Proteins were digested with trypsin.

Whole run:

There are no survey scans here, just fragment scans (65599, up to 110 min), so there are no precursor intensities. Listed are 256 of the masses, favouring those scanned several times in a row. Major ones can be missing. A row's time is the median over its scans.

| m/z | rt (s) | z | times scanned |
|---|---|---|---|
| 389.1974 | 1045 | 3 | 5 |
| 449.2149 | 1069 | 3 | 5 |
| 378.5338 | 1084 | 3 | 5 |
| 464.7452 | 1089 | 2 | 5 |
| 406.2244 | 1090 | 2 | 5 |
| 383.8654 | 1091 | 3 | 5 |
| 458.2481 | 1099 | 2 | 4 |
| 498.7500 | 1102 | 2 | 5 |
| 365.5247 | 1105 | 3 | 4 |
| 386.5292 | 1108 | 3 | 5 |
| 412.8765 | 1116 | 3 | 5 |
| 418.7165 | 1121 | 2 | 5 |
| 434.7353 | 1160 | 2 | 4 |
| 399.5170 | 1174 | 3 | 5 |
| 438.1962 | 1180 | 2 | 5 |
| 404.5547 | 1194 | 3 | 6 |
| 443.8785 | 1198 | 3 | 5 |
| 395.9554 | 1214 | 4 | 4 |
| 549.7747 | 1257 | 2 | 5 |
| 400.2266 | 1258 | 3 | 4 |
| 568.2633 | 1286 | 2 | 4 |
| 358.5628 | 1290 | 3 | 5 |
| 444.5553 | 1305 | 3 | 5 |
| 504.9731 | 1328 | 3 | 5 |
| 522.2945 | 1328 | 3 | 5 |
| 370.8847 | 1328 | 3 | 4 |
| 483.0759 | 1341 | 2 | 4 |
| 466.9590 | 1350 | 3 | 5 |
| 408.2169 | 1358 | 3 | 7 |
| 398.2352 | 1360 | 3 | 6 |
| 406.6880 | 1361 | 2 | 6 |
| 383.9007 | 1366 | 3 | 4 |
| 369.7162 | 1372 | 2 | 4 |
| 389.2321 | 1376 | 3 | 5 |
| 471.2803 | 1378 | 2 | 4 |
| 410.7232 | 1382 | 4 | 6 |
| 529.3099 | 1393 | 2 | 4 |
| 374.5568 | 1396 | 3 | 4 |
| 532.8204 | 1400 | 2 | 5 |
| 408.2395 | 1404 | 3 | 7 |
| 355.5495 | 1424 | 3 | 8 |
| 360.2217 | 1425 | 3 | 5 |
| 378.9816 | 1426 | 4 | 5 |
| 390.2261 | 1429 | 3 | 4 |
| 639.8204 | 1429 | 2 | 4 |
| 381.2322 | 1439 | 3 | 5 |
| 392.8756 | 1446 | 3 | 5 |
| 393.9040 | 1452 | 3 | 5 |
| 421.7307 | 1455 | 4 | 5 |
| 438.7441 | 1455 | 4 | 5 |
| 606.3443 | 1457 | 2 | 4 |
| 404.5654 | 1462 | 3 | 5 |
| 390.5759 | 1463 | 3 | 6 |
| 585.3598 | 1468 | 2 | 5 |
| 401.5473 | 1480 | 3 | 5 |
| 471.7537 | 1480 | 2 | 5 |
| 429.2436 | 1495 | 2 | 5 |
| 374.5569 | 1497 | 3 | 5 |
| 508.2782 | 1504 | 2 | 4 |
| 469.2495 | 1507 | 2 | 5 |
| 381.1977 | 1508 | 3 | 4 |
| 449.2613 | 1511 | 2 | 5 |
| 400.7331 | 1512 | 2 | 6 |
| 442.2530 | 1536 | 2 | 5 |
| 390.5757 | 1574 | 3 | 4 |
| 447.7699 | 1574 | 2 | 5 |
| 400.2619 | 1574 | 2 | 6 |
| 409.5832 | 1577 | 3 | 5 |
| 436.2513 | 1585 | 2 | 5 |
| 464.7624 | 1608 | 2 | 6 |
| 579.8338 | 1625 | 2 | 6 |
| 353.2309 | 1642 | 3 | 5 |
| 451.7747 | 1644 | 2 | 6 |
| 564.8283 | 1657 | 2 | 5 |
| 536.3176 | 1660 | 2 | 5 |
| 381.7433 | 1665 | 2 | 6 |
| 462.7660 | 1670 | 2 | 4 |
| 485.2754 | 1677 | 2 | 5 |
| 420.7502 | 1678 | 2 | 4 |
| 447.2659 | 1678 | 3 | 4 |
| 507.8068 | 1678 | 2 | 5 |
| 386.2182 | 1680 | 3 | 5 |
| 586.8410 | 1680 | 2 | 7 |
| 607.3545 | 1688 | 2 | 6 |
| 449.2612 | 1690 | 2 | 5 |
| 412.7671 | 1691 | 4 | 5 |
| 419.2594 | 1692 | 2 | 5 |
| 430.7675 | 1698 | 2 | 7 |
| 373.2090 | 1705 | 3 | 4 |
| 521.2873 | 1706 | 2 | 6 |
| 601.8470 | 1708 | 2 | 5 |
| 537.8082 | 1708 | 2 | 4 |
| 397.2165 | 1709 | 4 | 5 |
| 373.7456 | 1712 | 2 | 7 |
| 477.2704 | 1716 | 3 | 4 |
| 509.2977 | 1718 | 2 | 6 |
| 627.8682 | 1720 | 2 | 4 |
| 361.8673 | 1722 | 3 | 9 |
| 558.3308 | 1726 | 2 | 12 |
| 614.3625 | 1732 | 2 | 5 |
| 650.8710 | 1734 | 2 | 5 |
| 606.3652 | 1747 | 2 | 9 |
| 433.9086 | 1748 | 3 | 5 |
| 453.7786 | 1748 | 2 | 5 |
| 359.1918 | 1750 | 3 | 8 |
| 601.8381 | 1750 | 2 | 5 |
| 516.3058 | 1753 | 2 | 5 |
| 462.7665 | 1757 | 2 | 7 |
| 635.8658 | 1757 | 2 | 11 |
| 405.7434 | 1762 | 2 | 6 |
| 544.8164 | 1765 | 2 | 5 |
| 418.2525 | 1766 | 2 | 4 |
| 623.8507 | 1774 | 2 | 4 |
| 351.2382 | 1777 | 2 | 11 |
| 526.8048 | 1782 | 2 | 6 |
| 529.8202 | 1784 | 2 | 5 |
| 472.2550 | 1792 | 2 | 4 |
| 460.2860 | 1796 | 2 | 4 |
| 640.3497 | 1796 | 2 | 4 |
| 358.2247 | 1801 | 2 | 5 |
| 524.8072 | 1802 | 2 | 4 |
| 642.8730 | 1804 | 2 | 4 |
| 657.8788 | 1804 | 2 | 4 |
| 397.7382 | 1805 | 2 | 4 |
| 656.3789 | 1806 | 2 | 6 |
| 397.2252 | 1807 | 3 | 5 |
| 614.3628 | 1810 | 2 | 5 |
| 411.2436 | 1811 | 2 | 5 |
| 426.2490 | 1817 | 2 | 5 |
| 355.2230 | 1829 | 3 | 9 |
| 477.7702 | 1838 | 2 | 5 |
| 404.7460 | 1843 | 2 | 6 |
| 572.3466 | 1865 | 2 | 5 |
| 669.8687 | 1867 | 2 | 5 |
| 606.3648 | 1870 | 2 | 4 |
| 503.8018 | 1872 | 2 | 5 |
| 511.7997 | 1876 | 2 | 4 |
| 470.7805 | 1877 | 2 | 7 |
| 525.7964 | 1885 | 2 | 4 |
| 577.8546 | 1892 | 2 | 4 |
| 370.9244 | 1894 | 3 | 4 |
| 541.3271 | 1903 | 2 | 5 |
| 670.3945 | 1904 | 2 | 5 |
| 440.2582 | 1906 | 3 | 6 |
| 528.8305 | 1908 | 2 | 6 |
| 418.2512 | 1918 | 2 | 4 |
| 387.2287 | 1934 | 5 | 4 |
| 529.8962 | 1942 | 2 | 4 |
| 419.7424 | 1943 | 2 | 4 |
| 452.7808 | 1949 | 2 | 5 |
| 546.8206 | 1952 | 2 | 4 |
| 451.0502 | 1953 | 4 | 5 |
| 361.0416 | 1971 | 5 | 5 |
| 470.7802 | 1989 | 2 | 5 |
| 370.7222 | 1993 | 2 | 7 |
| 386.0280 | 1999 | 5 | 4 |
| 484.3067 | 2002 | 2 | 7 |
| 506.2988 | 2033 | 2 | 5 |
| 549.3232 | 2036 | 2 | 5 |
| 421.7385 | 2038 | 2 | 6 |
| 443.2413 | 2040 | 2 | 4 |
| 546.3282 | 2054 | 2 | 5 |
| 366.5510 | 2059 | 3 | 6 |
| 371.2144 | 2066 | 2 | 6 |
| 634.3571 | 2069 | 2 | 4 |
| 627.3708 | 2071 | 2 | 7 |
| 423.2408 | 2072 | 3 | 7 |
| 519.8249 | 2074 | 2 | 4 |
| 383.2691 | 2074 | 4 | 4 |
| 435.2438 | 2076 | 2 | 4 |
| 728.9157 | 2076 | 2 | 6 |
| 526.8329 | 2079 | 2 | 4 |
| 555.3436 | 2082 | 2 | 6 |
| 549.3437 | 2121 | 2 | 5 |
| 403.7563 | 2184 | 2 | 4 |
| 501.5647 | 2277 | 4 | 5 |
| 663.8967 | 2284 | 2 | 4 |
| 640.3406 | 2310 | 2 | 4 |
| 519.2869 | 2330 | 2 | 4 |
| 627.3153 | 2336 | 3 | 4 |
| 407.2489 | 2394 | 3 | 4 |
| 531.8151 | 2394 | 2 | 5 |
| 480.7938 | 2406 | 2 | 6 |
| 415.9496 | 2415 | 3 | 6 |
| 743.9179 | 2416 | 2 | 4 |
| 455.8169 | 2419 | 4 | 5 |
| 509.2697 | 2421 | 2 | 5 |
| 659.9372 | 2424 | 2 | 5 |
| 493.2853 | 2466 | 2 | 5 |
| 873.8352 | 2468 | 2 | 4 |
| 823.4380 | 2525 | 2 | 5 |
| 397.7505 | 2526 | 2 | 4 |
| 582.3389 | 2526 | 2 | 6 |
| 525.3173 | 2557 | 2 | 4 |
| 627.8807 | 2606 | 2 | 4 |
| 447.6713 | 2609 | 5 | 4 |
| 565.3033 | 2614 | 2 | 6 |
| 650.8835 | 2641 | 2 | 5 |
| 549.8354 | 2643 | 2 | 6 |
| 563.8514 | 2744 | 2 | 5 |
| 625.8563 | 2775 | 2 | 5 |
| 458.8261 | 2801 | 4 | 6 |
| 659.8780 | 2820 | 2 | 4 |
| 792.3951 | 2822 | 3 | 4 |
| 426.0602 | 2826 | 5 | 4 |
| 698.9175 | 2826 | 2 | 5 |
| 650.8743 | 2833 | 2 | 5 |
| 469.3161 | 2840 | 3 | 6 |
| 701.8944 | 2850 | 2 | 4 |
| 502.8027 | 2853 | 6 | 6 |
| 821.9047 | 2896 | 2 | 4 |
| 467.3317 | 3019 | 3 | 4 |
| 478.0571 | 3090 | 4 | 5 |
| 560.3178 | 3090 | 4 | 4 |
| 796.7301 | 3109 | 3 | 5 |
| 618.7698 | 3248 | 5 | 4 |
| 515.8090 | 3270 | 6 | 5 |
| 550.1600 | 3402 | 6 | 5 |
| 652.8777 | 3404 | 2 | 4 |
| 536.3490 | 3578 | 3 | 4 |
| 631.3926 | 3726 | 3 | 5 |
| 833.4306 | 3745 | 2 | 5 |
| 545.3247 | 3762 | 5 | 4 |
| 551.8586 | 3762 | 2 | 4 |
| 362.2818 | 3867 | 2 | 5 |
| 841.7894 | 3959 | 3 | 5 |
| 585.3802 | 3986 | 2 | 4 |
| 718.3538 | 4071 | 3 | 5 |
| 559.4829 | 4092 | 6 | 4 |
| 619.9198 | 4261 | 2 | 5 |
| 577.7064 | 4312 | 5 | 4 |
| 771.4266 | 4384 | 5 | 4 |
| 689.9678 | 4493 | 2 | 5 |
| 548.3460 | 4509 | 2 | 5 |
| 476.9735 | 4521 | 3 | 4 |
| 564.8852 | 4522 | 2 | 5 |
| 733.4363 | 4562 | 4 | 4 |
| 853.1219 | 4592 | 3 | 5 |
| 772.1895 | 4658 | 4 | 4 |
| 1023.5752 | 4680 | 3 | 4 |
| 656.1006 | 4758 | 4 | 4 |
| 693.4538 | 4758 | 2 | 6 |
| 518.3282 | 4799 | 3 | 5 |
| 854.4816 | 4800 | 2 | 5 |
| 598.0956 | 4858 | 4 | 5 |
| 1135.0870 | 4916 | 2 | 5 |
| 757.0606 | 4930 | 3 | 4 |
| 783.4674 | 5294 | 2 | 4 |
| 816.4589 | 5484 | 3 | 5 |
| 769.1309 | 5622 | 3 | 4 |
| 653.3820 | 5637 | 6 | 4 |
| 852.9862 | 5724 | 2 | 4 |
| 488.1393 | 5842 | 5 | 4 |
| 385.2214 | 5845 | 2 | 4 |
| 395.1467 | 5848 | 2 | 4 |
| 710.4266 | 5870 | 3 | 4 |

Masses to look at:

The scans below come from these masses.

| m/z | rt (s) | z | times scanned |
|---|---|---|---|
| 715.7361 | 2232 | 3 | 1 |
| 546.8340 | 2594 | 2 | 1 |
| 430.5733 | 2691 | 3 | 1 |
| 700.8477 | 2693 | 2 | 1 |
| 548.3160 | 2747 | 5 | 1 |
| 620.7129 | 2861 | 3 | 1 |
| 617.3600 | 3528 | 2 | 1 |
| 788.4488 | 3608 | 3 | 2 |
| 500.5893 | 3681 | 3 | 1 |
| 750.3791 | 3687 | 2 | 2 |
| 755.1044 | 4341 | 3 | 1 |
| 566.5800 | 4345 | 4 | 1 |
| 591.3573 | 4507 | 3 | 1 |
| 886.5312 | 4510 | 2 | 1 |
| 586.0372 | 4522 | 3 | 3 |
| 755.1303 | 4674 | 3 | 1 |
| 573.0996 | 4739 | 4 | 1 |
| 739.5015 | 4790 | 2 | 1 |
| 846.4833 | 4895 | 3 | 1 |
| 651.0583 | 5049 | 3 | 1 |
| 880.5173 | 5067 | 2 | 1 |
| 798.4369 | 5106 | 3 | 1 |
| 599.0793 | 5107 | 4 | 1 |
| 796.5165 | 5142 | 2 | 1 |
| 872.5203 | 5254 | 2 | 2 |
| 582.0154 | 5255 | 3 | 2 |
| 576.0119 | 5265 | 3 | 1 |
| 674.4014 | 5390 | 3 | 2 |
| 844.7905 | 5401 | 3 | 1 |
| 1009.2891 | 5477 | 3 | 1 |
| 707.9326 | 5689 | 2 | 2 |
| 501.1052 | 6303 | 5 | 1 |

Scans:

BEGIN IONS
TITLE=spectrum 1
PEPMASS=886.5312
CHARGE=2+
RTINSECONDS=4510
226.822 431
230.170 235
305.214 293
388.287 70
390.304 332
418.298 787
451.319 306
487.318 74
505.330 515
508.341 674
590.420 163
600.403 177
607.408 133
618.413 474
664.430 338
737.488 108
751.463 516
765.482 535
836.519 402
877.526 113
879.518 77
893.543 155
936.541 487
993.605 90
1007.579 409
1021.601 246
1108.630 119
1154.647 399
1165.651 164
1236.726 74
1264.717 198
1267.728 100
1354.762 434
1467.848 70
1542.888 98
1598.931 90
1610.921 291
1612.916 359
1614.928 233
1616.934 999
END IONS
Fragment assignments: y1 at 451.319, y2 at 508.341, y3 at 607.408, y4 at 664.430, y5 at 751.463, y6 at 879.518, y7 at 936.541, y8 at 1007.579, y9 at 1154.647, y10 at 1267.728, y11 at 1354.762, b1 at 418.298, b2 at 505.330, b3 at 618.413, b4 at 765.482, b5 at 836.519, b6 at 893.543, b7 at 1021.601, b8 at 1108.630, b9 at 1165.651, b10 at 1264.717, b2-H2O at 487.318, b3-H2O at 600.403, a1 at 390.304, a3 at 590.420, a4 at 737.488, a7 at 993.605, a10 at 1236.726, precursor-H2O^2+ at 877.526, tag ion at 305.214
What it could be: {"[TMTpro]-ISIFAGQSGVGK[TMTpro]": 0.99}

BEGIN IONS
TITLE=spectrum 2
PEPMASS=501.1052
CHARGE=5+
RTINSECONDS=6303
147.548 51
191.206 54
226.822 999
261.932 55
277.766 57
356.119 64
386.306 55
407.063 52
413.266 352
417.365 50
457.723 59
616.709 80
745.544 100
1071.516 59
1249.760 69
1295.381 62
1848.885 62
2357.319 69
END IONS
Fragment assignments: -
What it could be: no peptide assigned

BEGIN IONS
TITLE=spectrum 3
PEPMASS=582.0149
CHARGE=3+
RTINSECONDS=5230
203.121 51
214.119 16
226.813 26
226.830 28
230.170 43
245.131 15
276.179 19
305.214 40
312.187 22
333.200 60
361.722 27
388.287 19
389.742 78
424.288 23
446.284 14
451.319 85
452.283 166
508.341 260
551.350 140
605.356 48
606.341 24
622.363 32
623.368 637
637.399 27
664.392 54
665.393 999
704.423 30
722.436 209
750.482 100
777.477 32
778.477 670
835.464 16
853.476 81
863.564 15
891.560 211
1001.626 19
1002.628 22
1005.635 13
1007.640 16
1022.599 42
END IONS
Fragment assignments: y1 at 451.319, y2 at 508.341, y3 at 623.368, y3^2+ at 312.187, y4 at 722.436, y4^2+ at 361.722, y5 at 853.476, b1 at 452.283, b2 at 551.350, b3 at 665.393, b4 at 778.477, b5 at 891.560, b6 at 1022.599, y3-H2O at 605.356, y3-NH3 at 606.341, y4-H2O at 704.423, y5-H2O at 835.464, a1 at 424.288, a3 at 637.399, a4 at 750.482, a5 at 863.564, int VN at 214.119, int LM at 245.131, tag ion at 305.214
What it could be: {"[TMTpro]-FVNILMVDGK[TMTpro]": 0.99}

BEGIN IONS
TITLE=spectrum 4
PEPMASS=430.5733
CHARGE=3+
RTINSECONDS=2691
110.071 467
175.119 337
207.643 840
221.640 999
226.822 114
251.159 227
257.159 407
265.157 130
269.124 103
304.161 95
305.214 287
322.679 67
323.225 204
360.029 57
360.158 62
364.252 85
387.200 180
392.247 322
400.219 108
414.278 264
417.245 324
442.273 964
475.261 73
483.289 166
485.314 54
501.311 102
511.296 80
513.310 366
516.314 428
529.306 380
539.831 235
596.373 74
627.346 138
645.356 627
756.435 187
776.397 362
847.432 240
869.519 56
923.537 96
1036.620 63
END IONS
Fragment assignments: y1 at 175.119, y2 at 304.161, y3 at 417.245, y4 at 516.314, y5 at 645.356, y6 at 776.397, y7 at 847.432, b1 at 442.273, b1^2+ at 221.640, b2 at 513.310, b2^2+ at 257.159, b3^2+ at 322.679, b4^2+ at 387.200, y3-NH3 at 400.219, y5-H2O at 627.346, a1 at 414.278, a2 at 485.314, int MEV at 360.158, immonium H at 110.071, tag ion at 305.214
What it could be: {"[TMTpro]-HAMEVLER with an M+1 precursor": 0.99}

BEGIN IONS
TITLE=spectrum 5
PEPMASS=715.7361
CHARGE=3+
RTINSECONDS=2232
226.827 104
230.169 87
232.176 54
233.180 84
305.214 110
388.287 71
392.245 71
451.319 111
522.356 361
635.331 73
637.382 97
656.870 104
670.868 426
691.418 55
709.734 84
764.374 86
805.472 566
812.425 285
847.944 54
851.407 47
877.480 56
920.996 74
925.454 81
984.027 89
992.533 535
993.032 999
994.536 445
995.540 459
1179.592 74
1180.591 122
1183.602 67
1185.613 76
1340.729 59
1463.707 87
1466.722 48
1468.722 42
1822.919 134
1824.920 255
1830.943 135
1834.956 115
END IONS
Fragment assignments: y1 at 451.319, y2 at 522.356, y3 at 637.382, y5 at 805.472, y8^2+ at 691.418, y12^2+ at 877.480, b1 at 392.245, b4 at 635.331, b5 at 764.374, b6 at 851.407, b8 at 1340.729, b8^2+ at 670.868, b11^2+ at 812.425, b12^2+ at 847.944, precursor-H2O^3+ at 709.734, tag ion at 305.214
What it could be: {"[TMTpro]-SGGEESGK[TMTpro]PADAK[TMTpro]": 0.99}

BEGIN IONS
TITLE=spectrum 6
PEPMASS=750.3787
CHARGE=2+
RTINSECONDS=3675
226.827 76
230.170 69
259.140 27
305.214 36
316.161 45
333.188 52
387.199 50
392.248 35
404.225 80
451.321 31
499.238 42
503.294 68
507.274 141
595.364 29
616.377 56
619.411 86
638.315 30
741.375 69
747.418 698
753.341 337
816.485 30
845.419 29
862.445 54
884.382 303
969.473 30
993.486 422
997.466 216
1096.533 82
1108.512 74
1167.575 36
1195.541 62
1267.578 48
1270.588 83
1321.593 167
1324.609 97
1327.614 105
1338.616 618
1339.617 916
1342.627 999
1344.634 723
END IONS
Fragment assignments: y3 at 333.188, y4 at 404.225, y5 at 503.294, y6 at 616.377, y7 at 747.418, y8 at 862.445, y9 at 993.486, y10 at 1108.512, b1 at 392.248, b2 at 507.274, b3 at 638.315, b4 at 753.341, b5 at 884.382, b6 at 997.466, b7 at 1096.533, b8 at 1167.575, y2-NH3 at 259.140, y3-NH3 at 316.161, y4-NH3 at 387.199, y8-NH3 at 845.419, a6 at 969.473, precursor-H2O^2+ at 741.375, tag ion at 305.214
What it could be: {"[TMTpro]-SDMDMIVAGTR": 0.99}

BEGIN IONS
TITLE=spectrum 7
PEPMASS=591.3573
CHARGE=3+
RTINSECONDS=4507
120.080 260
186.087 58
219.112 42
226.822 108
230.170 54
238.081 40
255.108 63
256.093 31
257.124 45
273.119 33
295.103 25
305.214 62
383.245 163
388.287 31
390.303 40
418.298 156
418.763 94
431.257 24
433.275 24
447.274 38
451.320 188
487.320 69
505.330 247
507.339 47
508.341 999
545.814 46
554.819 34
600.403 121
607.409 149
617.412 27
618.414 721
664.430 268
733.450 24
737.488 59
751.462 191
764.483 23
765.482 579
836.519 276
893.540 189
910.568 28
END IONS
The same neutral mass as scan 1, at another charge and at about the same time. The peaks in common include that scan's b4, b5, b6, y1, y2, y3, y4 and y5.
Fragment assignments: y1 at 451.320, y2 at 508.341, y3 at 607.409, y4 at 664.430, y5 at 751.462, b1 at 418.298, b2 at 505.330, b3 at 618.414, b4 at 765.482, b5 at 836.519, b6 at 893.540, y5-H2O at 733.450, y6-H2O^2+ at 431.257, b2-H2O at 487.320, b3-H2O at 600.403, a1 at 390.303, a4 at 737.488, int GQ at 186.087, int FA at 219.112, int GQS-H2O at 255.108, int AGQ at 257.124, int GQS at 273.119, immonium F at 120.080, tag ion at 305.214
What it could be: {"[TMTpro]-ISIFAGQSGVGK[TMTpro]": 0.99}

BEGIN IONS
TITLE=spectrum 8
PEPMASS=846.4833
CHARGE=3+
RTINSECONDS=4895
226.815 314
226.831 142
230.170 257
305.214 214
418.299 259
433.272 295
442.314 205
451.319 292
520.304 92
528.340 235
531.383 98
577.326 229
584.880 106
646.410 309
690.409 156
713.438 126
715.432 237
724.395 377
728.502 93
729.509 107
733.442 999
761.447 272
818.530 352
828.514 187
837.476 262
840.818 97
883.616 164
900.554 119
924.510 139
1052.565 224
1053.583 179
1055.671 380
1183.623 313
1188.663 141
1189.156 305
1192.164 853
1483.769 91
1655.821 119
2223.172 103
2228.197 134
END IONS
Fragment assignments: y1 at 451.319, y2 at 883.616, y2^2+ at 442.314, y4 at 1055.671, y4^2+ at 528.340, y5^2+ at 584.880, b1 at 433.272, b2 at 520.304, b3 at 577.326, b4 at 724.395, b5 at 837.476, b6 at 924.510, b7 at 1052.565, tag ion at 305.214
What it could be: {"[TMTpro]-QSGFLSQMWIGDK[TMTpro]K[TMTpro]": 0.99}

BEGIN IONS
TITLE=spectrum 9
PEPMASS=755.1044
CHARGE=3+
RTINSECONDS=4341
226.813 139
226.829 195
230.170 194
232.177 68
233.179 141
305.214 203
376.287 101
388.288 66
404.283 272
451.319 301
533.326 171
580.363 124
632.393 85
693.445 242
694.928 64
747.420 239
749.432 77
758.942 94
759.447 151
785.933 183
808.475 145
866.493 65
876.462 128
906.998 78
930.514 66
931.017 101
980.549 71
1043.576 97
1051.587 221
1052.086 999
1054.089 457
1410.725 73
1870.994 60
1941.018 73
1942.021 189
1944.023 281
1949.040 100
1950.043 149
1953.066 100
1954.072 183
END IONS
Fragment assignments: y1 at 451.319, y2 at 580.363, y3 at 693.445, y4 at 808.475, y7^2+ at 758.942, y10^2+ at 930.514, b1 at 404.283, b2 at 533.326, b3 at 632.393, b4 at 747.420, b5 at 876.462, b8^2+ at 785.933, b10^2+ at 906.998, a1 at 376.287, precursor-NH3^3+ at 749.432, tag ion at 305.214, y7^2+ isotope at 759.447, y10^2+ isotope at 931.017
What it could be: {"[TMTpro]-VEVDEFK[TMTpro]DLEK[TMTpro]": 0.99}

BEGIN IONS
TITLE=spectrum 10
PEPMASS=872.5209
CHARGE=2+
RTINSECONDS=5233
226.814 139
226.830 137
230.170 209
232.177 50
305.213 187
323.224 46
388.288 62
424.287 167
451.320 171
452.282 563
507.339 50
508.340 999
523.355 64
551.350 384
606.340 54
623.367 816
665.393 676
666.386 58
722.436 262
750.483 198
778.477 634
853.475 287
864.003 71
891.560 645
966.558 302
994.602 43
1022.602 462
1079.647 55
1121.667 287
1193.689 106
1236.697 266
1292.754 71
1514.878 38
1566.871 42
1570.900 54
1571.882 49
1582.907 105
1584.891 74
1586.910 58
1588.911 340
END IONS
The same neutral mass as scan 3, in a different charge state and at about the same time. Recurring here: that scan's b4, b5, b6, y1, y2, y3, y4 and y5.
Fragment assignments: y1 at 451.320, y2 at 508.340, y3 at 623.367, y4 at 722.436, y5 at 853.475, y6 at 966.558, y7 at 1079.647, y8 at 1193.689, y9 at 1292.754, b1 at 452.282, b2 at 551.350, b3 at 665.393, b4 at 778.477, b5 at 891.560, b6 at 1022.602, b7 at 1121.667, b8 at 1236.697, y3-NH3 at 606.340, a1 at 424.287, a2 at 523.355, a4 at 750.483, a6 at 994.602, precursor-NH3^2+ at 864.003, tag ion at 305.213
What it could be: {"[TMTpro]-FVNILMVDGK[TMTpro]": 0.99}

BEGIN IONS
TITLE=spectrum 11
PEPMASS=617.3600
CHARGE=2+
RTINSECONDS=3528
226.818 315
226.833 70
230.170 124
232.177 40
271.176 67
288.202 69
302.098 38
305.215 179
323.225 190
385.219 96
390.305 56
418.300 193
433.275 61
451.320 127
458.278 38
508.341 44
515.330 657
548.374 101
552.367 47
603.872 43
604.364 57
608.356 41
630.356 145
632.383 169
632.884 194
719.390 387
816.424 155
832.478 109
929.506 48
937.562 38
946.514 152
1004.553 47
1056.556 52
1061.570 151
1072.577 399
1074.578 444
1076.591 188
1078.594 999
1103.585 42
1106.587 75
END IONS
Fragment assignments: y2 at 288.202, y4 at 515.330, y5 at 630.356, y7 at 816.424, b1 at 418.300, b3 at 604.364, b4 at 719.390, b5 at 832.478, b6 at 946.514, y2-NH3 at 271.176, y3-NH3 at 385.219, a1 at 390.305, precursor-H2O^2+ at 608.356, int GEN[Deamidated] at 302.098, tag ion at 305.215
What it could be: {"[TMTpro]-IGEN[Deamidated]INIR": 0.99}

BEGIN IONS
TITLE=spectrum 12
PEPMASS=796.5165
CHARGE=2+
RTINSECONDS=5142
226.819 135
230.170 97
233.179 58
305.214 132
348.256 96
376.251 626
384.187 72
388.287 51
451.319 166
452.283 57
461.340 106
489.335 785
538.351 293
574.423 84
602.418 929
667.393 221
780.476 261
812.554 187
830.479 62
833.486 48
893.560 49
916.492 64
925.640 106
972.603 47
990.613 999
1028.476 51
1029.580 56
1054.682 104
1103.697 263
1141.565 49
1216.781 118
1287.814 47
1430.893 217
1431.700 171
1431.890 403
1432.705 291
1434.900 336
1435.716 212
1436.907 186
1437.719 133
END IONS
Fragment assignments: y1 at 451.319, y2 at 538.351, y3 at 667.393, y4 at 780.476, y5 at 893.560, y6 at 990.613, y7 at 1103.697, y8 at 1216.781, b1 at 376.251, b2 at 489.335, b3 at 602.418, b5 at 812.554, b6 at 925.640, b7 at 1054.682, y6-H2O at 972.603, a1 at 348.256, a2 at 461.340, a3 at 574.423, tag ion at 305.214
What it could be: {"[TMTpro]-AILPILESK[TMTpro]": 0.99}

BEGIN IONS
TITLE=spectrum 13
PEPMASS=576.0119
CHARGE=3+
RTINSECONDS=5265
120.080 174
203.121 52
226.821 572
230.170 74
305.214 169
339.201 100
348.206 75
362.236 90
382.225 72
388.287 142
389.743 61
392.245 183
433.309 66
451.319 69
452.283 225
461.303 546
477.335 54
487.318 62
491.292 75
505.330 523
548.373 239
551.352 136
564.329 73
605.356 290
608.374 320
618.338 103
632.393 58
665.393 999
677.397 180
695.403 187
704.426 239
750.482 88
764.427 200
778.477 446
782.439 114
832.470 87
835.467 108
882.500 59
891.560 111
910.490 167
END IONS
Against scan 3, this peptide measures about 18.01 Da lighter. The peaks in common include that scan's b1, b2, b3, b4, b5 and y1. Shifted by that mass: scan 3's y3 to 605.356, y4 to 704.426, y5 to 835.467.
Fragment assignments: y1 at 451.319, y3 at 605.356, y4 at 704.426, y5 at 835.467, b1 at 452.283, b2 at 551.352, b3 at 665.393, b4 at 778.477, b5 at 891.560, y1-H2O at 433.309, a4 at 750.482, immonium F at 120.080, tag ion at 305.214
What it could be: {"[TMTpro]-FVNILMVD[Dehydrated]GK[TMTpro]": 0.90}

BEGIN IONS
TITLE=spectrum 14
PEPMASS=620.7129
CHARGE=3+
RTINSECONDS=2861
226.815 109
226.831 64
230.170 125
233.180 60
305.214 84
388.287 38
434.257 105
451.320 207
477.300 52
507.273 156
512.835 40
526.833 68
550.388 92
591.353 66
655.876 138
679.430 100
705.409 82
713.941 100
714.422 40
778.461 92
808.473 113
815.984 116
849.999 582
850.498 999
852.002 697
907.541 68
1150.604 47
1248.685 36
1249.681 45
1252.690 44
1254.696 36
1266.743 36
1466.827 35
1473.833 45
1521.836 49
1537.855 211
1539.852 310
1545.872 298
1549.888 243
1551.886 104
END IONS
Fragment assignments: y1 at 451.320, y2 at 550.388, y3 at 679.430, y4 at 808.473, y5 at 907.541, y7^2+ at 713.941, b1 at 434.257, b3^2+ at 477.300, b4^2+ at 526.833, b5^2+ at 591.353, b6^2+ at 655.876, b7^2+ at 705.409, tag ion at 305.214
What it could be: {"[TMTpro]-ESK[TMTpro]VEEVK[TMTpro]": 0.99}

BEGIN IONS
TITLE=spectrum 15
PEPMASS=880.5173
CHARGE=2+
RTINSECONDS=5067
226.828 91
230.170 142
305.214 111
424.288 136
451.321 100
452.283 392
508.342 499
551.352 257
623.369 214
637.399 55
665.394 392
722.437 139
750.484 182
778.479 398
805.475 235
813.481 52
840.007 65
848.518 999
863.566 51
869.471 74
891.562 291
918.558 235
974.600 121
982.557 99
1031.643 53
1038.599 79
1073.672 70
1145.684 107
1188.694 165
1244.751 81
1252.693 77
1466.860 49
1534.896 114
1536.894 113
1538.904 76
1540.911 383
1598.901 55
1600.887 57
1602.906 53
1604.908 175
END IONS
Against scan 10, this peptide measures about 15.99 Da heavier. The peaks in common include scan 10's b2, b3, b4, b5, y1, y2, y3 and y4. Moved by the same mass: scan 10's b6 to 1038.599, b8 to 1252.693, y5 to 869.471, y6 to 982.557.
Fragment assignments: y1 at 451.321, y2 at 508.342, y3 at 623.369, y4 at 722.437, y5 at 869.471, y6 at 982.557, b1 at 452.283, b2 at 551.352, b3 at 665.394, b4 at 778.479, b5 at 891.562, b6 at 1038.599, b8 at 1252.693, y5-CH4SO at 805.475, y6-CH4SO at 918.558, y7-CH4SO at 1031.643, y8-CH4SO at 1145.684, y9-CH4SO at 1244.751, b6-CH4SO at 974.600, b7-CH4SO at 1073.672, b8-CH4SO at 1188.694, a1 at 424.288, a3 at 637.399, a4 at 750.484, a5 at 863.566, precursor-CH4SO^2+ at 848.518, tag ion at 305.214
What it could be: {"[TMTpro]-FVNILM[Oxidation]VDGK[TMTpro]": 0.99}

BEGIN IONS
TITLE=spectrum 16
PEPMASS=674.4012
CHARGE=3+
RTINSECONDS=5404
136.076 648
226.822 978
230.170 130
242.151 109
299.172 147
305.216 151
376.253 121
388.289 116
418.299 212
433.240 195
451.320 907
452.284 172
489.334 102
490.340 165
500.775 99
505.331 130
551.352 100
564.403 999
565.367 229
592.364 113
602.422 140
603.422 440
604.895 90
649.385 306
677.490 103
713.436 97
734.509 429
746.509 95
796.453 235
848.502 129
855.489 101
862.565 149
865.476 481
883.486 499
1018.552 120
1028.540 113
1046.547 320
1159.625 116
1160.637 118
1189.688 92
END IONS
Fragment assignments: y1 at 451.320, y2 at 564.403, y3 at 677.490, y4 at 734.509, y5 at 862.565, b1 at 418.299, b2 at 505.331, b3 at 592.364, b4 at 649.385, b5 at 796.453, b6 at 883.486, b7 at 1046.547, b8 at 1159.625, b6-H2O at 865.476, b7-H2O at 1028.540, a6 at 855.489, a7 at 1018.552, int LQ at 242.151, int LQG at 299.172, immonium Y at 136.076, tag ion at 305.216, b8 isotope at 1160.637
What it could be: {"[TMTpro]-LSSGFSYLQGILK[TMTpro]": 0.99}

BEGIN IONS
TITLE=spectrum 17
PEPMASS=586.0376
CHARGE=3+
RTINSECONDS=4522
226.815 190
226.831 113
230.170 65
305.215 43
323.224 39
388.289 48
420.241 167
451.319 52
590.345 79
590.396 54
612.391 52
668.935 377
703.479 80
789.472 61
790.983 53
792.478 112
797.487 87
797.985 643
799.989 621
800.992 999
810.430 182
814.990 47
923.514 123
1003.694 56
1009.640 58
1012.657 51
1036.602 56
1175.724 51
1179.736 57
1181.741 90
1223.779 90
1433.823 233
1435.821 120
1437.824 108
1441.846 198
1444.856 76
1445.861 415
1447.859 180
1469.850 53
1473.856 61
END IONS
Fragment assignments: y6 at 1003.694, y8 at 1223.779, y8^2+ at 612.391, y9^2+ at 668.935, b1 at 420.241, b3 at 590.345, b5 at 810.430, b6 at 923.514, b7 at 1036.602, y2-NH3 at 590.396, y3-NH3 at 703.479, tag ion at 305.215
What it could be: {"[TMTpro]-DLGYGLLLK[TMTpro]R": 0.99}

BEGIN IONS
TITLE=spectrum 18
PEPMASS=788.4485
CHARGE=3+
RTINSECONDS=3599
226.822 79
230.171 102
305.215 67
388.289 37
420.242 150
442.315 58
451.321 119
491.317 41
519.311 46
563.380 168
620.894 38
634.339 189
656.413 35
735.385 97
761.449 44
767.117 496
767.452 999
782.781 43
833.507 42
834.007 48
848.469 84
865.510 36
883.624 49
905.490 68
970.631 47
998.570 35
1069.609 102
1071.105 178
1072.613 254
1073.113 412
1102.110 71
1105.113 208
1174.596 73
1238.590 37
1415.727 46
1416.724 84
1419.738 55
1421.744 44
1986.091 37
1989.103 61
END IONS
Fragment assignments: y1 at 451.321, y2 at 883.624, y2^2+ at 442.315, y4^2+ at 563.380, y5^2+ at 620.894, y6^2+ at 656.413, y10^2+ at 865.510, b1 at 420.242, b2 at 519.311, b3 at 634.339, b4 at 735.385, b5 at 848.469, b6 at 905.490, b9 at 1238.590, y10-CH4SO^2+ at 833.507, b9-CH4SO at 1174.596, b11-CH4SO at 1416.724, a2 at 491.317, precursor-CH4SO^3+ at 767.117, precursor-NH3^3+ at 782.781, tag ion at 305.215, precursor-CH4SO^3+ isotope at 767.452, y10-CH4SO^2+ isotope at 834.007
What it could be: {"[TMTpro]-DVDTLGM[Oxidation]ADIEK[TMTpro]K[TMTpro]": 0.99}

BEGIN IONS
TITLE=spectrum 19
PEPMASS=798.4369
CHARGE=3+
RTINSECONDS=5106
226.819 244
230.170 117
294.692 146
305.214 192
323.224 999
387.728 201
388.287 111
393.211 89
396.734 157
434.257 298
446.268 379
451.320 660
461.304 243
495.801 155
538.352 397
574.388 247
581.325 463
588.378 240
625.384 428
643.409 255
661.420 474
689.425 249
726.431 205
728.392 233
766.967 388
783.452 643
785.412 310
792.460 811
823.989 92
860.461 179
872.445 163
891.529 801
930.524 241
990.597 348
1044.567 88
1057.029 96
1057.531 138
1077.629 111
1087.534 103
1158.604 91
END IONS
Fragment assignments: y1 at 451.320, y2 at 538.352, y3 at 625.384, y4 at 726.431, y5 at 783.452, y6 at 930.524, y7 at 1044.567, y8 at 1158.604, b2 at 461.304, b3 at 574.388, b4 at 661.420, b5 at 792.460, b6 at 891.529, b7 at 990.597, b8 at 1077.629, b4-H2O at 643.409, tag ion at 305.214
What it could be: {"[TMTpro]-GVISMVVSSANNFGTSSK[TMTpro]": 0.99}

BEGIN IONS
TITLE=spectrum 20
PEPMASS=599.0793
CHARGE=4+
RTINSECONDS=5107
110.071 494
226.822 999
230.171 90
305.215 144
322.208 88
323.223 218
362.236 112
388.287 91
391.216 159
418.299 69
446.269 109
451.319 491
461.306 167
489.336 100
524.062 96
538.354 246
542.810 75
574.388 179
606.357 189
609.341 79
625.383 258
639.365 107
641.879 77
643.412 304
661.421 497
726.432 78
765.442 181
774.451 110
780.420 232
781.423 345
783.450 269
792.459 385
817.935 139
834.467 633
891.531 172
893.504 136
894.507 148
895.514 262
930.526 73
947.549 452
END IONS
Same neutral mass as scan 19, in a different charge state and at about the same time. Shared peaks include that scan's b5, b6, y1, y2, y3, y4, y5 and y6.
Fragment assignments: y1 at 451.319, y2 at 538.354, y3 at 625.383, y4 at 726.432, y5 at 783.450, y6 at 930.526, b1 at 362.236, b2 at 461.306, b3 at 574.388, b4 at 661.421, b5 at 792.459, b6 at 891.531, y5-H2O at 765.442, b4-H2O at 643.412, b5-H2O at 774.451, tag ion at 305.215
What it could be: {"[TMTpro]-GVISMVVSSANNFGTSSK[TMTpro]": 0.99}

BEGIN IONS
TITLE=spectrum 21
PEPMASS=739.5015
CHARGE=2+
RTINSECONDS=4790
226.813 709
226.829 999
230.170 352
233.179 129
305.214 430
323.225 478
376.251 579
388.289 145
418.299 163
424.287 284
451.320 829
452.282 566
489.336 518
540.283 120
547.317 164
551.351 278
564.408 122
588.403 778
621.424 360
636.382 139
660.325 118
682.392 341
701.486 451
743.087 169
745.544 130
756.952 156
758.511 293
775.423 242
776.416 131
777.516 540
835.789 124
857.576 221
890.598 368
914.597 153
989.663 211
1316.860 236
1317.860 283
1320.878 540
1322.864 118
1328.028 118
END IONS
Fragment assignments: y1 at 451.320, y2 at 564.408, y3 at 621.424, y5 at 777.516, y6 at 890.598, y7 at 989.663, b1 at 376.251, b2 at 489.336, b3 at 588.403, b4 at 701.486, b5 at 758.511, b6 at 857.576, b7 at 914.597, tag ion at 305.214
What it could be: {"[TMTpro]-AIVIGVGLK[TMTpro]": 0.99}

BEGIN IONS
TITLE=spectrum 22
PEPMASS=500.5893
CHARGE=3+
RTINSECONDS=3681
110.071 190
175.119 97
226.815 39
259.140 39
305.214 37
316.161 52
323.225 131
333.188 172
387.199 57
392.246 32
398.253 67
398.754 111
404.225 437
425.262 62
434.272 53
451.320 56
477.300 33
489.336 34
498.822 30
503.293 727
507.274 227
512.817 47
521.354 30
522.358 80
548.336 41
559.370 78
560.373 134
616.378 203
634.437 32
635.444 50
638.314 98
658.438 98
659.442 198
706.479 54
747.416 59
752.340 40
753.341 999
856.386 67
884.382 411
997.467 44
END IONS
The same neutral mass as scan 6, in a different charge state and at about the same time. Recurring here: scan 6's b4, b5, b6, y3, y4, y5, y6 and y7.
Fragment assignments: y1 at 175.119, y3 at 333.188, y4 at 404.225, y5 at 503.293, y6 at 616.378, y7 at 747.416, b1 at 392.246, b2 at 507.274, b3 at 638.314, b4 at 753.341, b5 at 884.382, b6 at 997.467, y2-NH3 at 259.140, y3-NH3 at 316.161, y4-NH3 at 387.199, a5 at 856.386, tag ion at 305.214
What it could be: {"[TMTpro]-SDMDMIVAGTR": 0.99}
Looks chimeric with: [TMTpro]-LAAVHALAK[TMTpro], 3+, precursor 501.33. Ions: y1 at 451.320, b2 at 489.336, y2 at 522.358, b3 at 560.373, y3 at 635.444, b4 at 659.442, y4 at 706.479

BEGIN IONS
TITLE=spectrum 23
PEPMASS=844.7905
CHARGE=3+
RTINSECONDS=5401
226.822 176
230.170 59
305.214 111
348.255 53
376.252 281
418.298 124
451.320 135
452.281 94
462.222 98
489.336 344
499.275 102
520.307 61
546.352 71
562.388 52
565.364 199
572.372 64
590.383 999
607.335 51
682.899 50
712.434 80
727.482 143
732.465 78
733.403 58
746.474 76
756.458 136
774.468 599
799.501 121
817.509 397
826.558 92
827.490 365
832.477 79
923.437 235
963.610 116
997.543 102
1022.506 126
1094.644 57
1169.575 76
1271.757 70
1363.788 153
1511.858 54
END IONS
Fragment assignments: y7 at 727.482, y8 at 826.558, y9 at 963.610, y10 at 1094.644, y13 at 1363.788, b2 at 520.307, b3 at 607.335, b6 at 923.437, b7 at 1022.506, b8 at 1169.575, tag ion at 305.214
What it could be: {"[TMTpro]-SQSSNDVFPTAMHVAALLALR": 0.90}

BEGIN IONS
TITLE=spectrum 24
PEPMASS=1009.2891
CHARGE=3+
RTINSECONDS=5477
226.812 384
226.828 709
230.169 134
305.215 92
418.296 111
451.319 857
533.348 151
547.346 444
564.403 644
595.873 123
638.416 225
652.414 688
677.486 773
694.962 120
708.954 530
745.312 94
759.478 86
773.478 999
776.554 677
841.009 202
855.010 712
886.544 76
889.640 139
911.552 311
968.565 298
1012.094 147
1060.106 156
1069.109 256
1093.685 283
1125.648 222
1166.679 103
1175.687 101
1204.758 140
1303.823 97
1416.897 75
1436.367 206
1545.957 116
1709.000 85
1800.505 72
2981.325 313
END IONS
Fragment assignments: y1 at 451.319, y2 at 564.403, y3 at 677.486, y4 at 776.554, y5 at 889.640, y8 at 1204.758, b1 at 418.296, b4 at 1093.685, b4^2+ at 547.346, b5^2+ at 595.873, b6 at 1303.823, b6^2+ at 652.414, b7 at 1416.897, b7^2+ at 708.954, b8 at 1545.957, b8^2+ at 773.478, b9 at 1709.000, b9^2+ at 855.010, b10^2+ at 911.552, b11^2+ at 968.565, b12^2+ at 1012.094, b13^2+ at 1069.109, b14^2+ at 1125.648, b13-H2O^2+ at 1060.106, b15-NH3^2+ at 1166.679, tag ion at 305.215
What it could be: {"[TMTpro]-LNK[TMTpro]EPIIEYLNSNIVLLK[TMTpro]": 0.99}

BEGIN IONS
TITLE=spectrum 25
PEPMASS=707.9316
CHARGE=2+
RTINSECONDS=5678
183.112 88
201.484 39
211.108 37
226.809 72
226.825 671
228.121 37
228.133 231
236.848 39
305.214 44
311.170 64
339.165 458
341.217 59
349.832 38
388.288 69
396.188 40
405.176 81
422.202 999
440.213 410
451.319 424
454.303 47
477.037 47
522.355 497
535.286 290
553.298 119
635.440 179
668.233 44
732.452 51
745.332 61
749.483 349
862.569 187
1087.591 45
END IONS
Fragment assignments: -
What it could be: unidentified

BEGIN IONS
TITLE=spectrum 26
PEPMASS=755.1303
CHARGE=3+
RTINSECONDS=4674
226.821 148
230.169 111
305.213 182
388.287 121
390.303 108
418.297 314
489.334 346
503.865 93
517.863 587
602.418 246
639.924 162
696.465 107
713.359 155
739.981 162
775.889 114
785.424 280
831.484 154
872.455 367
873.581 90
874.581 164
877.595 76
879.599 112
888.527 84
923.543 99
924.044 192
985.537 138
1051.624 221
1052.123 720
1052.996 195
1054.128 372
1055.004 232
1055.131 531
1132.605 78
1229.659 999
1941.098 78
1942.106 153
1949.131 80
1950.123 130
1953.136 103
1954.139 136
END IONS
Fragment assignments: y7 at 785.424, y8 at 872.455, y9 at 985.537, y10 at 1132.605, y11 at 1229.659, y12^2+ at 831.484, y14^2+ at 923.543, b1 at 418.297, b2 at 489.334, b3 at 602.418, b4^2+ at 517.863, b6^2+ at 639.924, b7^2+ at 696.465, b8^2+ at 739.981, a1 at 390.303, tag ion at 305.213, y14^2+ isotope at 924.044
What it could be: {"[TMTpro]-LAIK[TMTpro]PFISPASNQIR": 0.99}

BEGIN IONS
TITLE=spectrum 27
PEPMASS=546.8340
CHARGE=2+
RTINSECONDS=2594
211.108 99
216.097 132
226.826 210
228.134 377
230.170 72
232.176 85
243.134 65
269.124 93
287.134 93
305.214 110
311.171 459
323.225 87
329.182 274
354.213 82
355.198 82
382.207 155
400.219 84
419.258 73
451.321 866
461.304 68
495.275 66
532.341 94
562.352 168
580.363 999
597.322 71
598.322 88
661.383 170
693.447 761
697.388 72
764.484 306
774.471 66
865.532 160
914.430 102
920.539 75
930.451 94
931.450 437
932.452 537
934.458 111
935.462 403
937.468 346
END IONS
Fragment assignments: y1 at 451.321, y2 at 580.363, y3 at 693.447, y4 at 764.484, y5 at 865.532, b2 at 228.134, b3 at 329.182, b4 at 400.219, y2-H2O at 562.352, b2-NH3 at 211.108, b3-H2O at 311.171, b4-H2O at 382.207, int NT at 216.097, int LE at 243.134, int NTA-H2O at 269.124, int NTA at 287.134, tag ion at 305.214
What it could be: {"LNTALEK[TMTpro]": 0.99}

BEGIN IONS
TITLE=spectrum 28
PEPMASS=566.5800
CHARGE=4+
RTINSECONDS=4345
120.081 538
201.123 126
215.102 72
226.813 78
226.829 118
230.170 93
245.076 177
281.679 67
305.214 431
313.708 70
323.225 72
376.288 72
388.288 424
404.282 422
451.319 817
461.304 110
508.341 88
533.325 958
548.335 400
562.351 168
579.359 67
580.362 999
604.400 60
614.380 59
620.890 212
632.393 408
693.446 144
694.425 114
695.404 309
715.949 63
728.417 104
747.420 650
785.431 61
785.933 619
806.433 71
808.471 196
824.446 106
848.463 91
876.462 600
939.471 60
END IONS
Same neutral mass as scan 9, in a different charge state and at about the same time. Shared peaks include that scan's b3, b4, b5, b8^2+, y1, y2, y3 and y4.
Fragment assignments: y1 at 451.319, y2 at 580.362, y3 at 693.446, y4 at 808.471, y5^2+ at 620.890, y6^2+ at 694.425, b1 at 404.282, b2 at 533.325, b3 at 632.393, b4 at 747.420, b5 at 876.462, b7^2+ at 728.417, b8^2+ at 785.933, y2-H2O at 562.351, y2-H2O^2+ at 281.679, b3-H2O at 614.380, a1 at 376.288, a3 at 604.400, a5 at 848.463, int VD at 215.102, int DE at 245.076, int K[TMTpro]D at 548.335, int FK[TMTpro]D at 695.404, int DEFK[TMTpro] at 824.446, immonium F at 120.081, tag ion at 305.214
What it could be: {"[TMTpro]-VEVDEFK[TMTpro]DLEK[TMTpro]": 0.99}

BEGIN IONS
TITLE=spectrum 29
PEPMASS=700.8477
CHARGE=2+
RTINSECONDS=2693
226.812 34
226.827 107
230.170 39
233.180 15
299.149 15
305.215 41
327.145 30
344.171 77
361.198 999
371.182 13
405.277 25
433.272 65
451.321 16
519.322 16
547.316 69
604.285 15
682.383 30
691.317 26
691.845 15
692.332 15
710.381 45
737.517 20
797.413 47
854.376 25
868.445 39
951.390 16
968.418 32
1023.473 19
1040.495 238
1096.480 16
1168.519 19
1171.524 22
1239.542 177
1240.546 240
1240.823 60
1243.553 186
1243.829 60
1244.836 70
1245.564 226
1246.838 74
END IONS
Fragment assignments: y2 at 361.198, y5 at 604.285, y6 at 691.317, y7 at 854.376, y8 at 968.418, b1 at 433.272, b2 at 547.316, b3 at 710.381, b4 at 797.413, b5 at 868.445, b7 at 1040.495, y2-NH3 at 344.171, y8-NH3 at 951.390, b7-NH3 at 1023.473, a1 at 405.277, a2 at 519.322, a3 at 682.383, precursor-H2O^2+ at 691.845, precursor-NH3^2+ at 692.332, tag ion at 305.215
What it could be: {"[TMTpro]-QNYSAGDWR": 0.99}

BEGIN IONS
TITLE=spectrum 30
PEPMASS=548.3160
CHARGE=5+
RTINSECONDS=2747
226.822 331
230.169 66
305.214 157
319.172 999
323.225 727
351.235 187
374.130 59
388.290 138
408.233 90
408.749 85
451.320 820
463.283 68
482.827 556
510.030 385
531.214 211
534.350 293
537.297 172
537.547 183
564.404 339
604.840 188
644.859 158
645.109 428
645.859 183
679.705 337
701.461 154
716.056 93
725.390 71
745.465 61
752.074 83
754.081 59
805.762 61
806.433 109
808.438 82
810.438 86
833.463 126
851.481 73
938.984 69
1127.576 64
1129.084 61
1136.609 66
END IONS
Fragment assignments: -
What it could be: not identified

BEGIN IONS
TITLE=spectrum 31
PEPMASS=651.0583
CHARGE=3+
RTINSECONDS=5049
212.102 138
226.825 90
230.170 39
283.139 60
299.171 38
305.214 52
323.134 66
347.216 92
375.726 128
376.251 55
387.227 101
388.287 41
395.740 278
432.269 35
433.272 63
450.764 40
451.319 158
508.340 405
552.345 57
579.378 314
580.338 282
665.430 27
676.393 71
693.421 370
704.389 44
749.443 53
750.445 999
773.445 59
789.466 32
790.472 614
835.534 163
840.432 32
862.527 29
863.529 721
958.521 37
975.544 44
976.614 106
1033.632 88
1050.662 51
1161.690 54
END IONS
Fragment assignments: y1 at 451.319, y2 at 508.340, y3 at 579.378, y4^2+ at 347.216, y5 at 790.472, y5^2+ at 395.740, y7 at 975.544, b1 at 376.251, b2 at 433.272, b3 at 580.338, b4 at 693.421, b5 at 750.445, b6 at 863.529, b7 at 976.614, b8 at 1033.632, b9 at 1161.690, y4-NH3 at 676.393, y5-NH3 at 773.445, y5-NH3^2+ at 387.227, y7-NH3 at 958.521, a3 at 552.345, a4 at 665.430, a6 at 835.534, int PN at 212.102, int GQP at 283.139, int IGQ at 299.171, tag ion at 305.214
What it could be: {"[TMTpro]-AGFLGLIGQPNAGK[TMTpro]": 0.99}

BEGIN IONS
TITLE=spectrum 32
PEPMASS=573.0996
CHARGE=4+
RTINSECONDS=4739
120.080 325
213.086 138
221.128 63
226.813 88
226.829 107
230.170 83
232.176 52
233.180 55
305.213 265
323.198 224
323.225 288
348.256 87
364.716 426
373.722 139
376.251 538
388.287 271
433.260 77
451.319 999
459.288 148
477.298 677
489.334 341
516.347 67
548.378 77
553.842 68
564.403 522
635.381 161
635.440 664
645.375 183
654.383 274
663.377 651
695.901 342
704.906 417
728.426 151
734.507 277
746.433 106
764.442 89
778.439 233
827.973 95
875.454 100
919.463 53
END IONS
Fragment assignments: y1 at 451.319, y2 at 564.403, y3 at 635.440, y4 at 734.507, b1 at 376.251, b2 at 477.298, b3 at 663.377, b5 at 875.454, b6^2+ at 654.383, b7^2+ at 704.906, b8^2+ at 778.439, b9^2+ at 827.973, b2-H2O at 459.288, b7-H2O^2+ at 695.901, a1 at 348.256, a3 at 635.381, int PD at 213.086, int PDK[TMTpro]T at 746.433, immonium F at 120.080, tag ion at 305.213
What it could be: {"[TMTpro]-ATWPDK[TMTpro]TFVALK[TMTpro]": 0.99}

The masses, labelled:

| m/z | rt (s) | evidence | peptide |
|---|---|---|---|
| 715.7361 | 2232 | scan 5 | [TMTpro]-SGGEESGK[TMTpro]PADAK[TMTpro] |
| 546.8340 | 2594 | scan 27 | LNTALEK[TMTpro] |
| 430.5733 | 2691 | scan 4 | [TMTpro]-HAMEVLER with an M+1 precursor |
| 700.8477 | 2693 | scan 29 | [TMTpro]-QNYSAGDWR |
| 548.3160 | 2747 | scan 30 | no label |
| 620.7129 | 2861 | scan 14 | [TMTpro]-ESK[TMTpro]VEEVK[TMTpro] |
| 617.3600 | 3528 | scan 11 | [TMTpro]-IGEN[Deamidated]INIR |
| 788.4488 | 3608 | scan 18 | [TMTpro]-DVDTLGM[Oxidation]ADIEK[TMTpro]K[TMTpro] |
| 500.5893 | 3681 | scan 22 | [TMTpro]-SDMDMIVAGTR |
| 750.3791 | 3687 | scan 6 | [TMTpro]-SDMDMIVAGTR |
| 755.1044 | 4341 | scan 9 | [TMTpro]-VEVDEFK[TMTpro]DLEK[TMTpro] |
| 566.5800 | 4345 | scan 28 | [TMTpro]-VEVDEFK[TMTpro]DLEK[TMTpro] |
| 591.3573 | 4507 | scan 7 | [TMTpro]-ISIFAGQSGVGK[TMTpro] |
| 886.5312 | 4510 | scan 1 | [TMTpro]-ISIFAGQSGVGK[TMTpro] |
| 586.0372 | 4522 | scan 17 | [TMTpro]-DLGYGLLLK[TMTpro]R |
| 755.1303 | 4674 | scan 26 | [TMTpro]-LAIK[TMTpro]PFISPASNQIR |
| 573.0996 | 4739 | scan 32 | [TMTpro]-ATWPDK[TMTpro]TFVALK[TMTpro] |
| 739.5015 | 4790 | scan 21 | [TMTpro]-AIVIGVGLK[TMTpro] |
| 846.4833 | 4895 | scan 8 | [TMTpro]-QSGFLSQMWIGDK[TMTpro]K[TMTpro] |
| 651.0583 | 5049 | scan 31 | [TMTpro]-AGFLGLIGQPNAGK[TMTpro] |
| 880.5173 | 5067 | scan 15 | [TMTpro]-FVNILM[Oxidation]VDGK[TMTpro] |
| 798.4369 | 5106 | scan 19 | [TMTpro]-GVISMVVSSANNFGTSSK[TMTpro] |
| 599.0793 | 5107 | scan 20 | [TMTpro]-GVISMVVSSANNFGTSSK[TMTpro] |
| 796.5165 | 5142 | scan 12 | [TMTpro]-AILPILESK[TMTpro] |
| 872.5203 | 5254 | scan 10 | [TMTpro]-FVNILMVDGK[TMTpro] |
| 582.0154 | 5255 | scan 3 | [TMTpro]-FVNILMVDGK[TMTpro] |
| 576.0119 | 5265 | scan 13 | [TMTpro]-FVNILMVD[Dehydrated]GK[TMTpro] |
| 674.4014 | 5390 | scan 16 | [TMTpro]-LSSGFSYLQGILK[TMTpro] |
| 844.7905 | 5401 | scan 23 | [TMTpro]-SQSSNDVFPTAMHVAALLALR |
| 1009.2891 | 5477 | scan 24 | [TMTpro]-LNK[TMTpro]EPIIEYLNSNIVLLK[TMTpro] |
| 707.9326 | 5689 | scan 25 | no label |
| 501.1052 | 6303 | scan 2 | no label |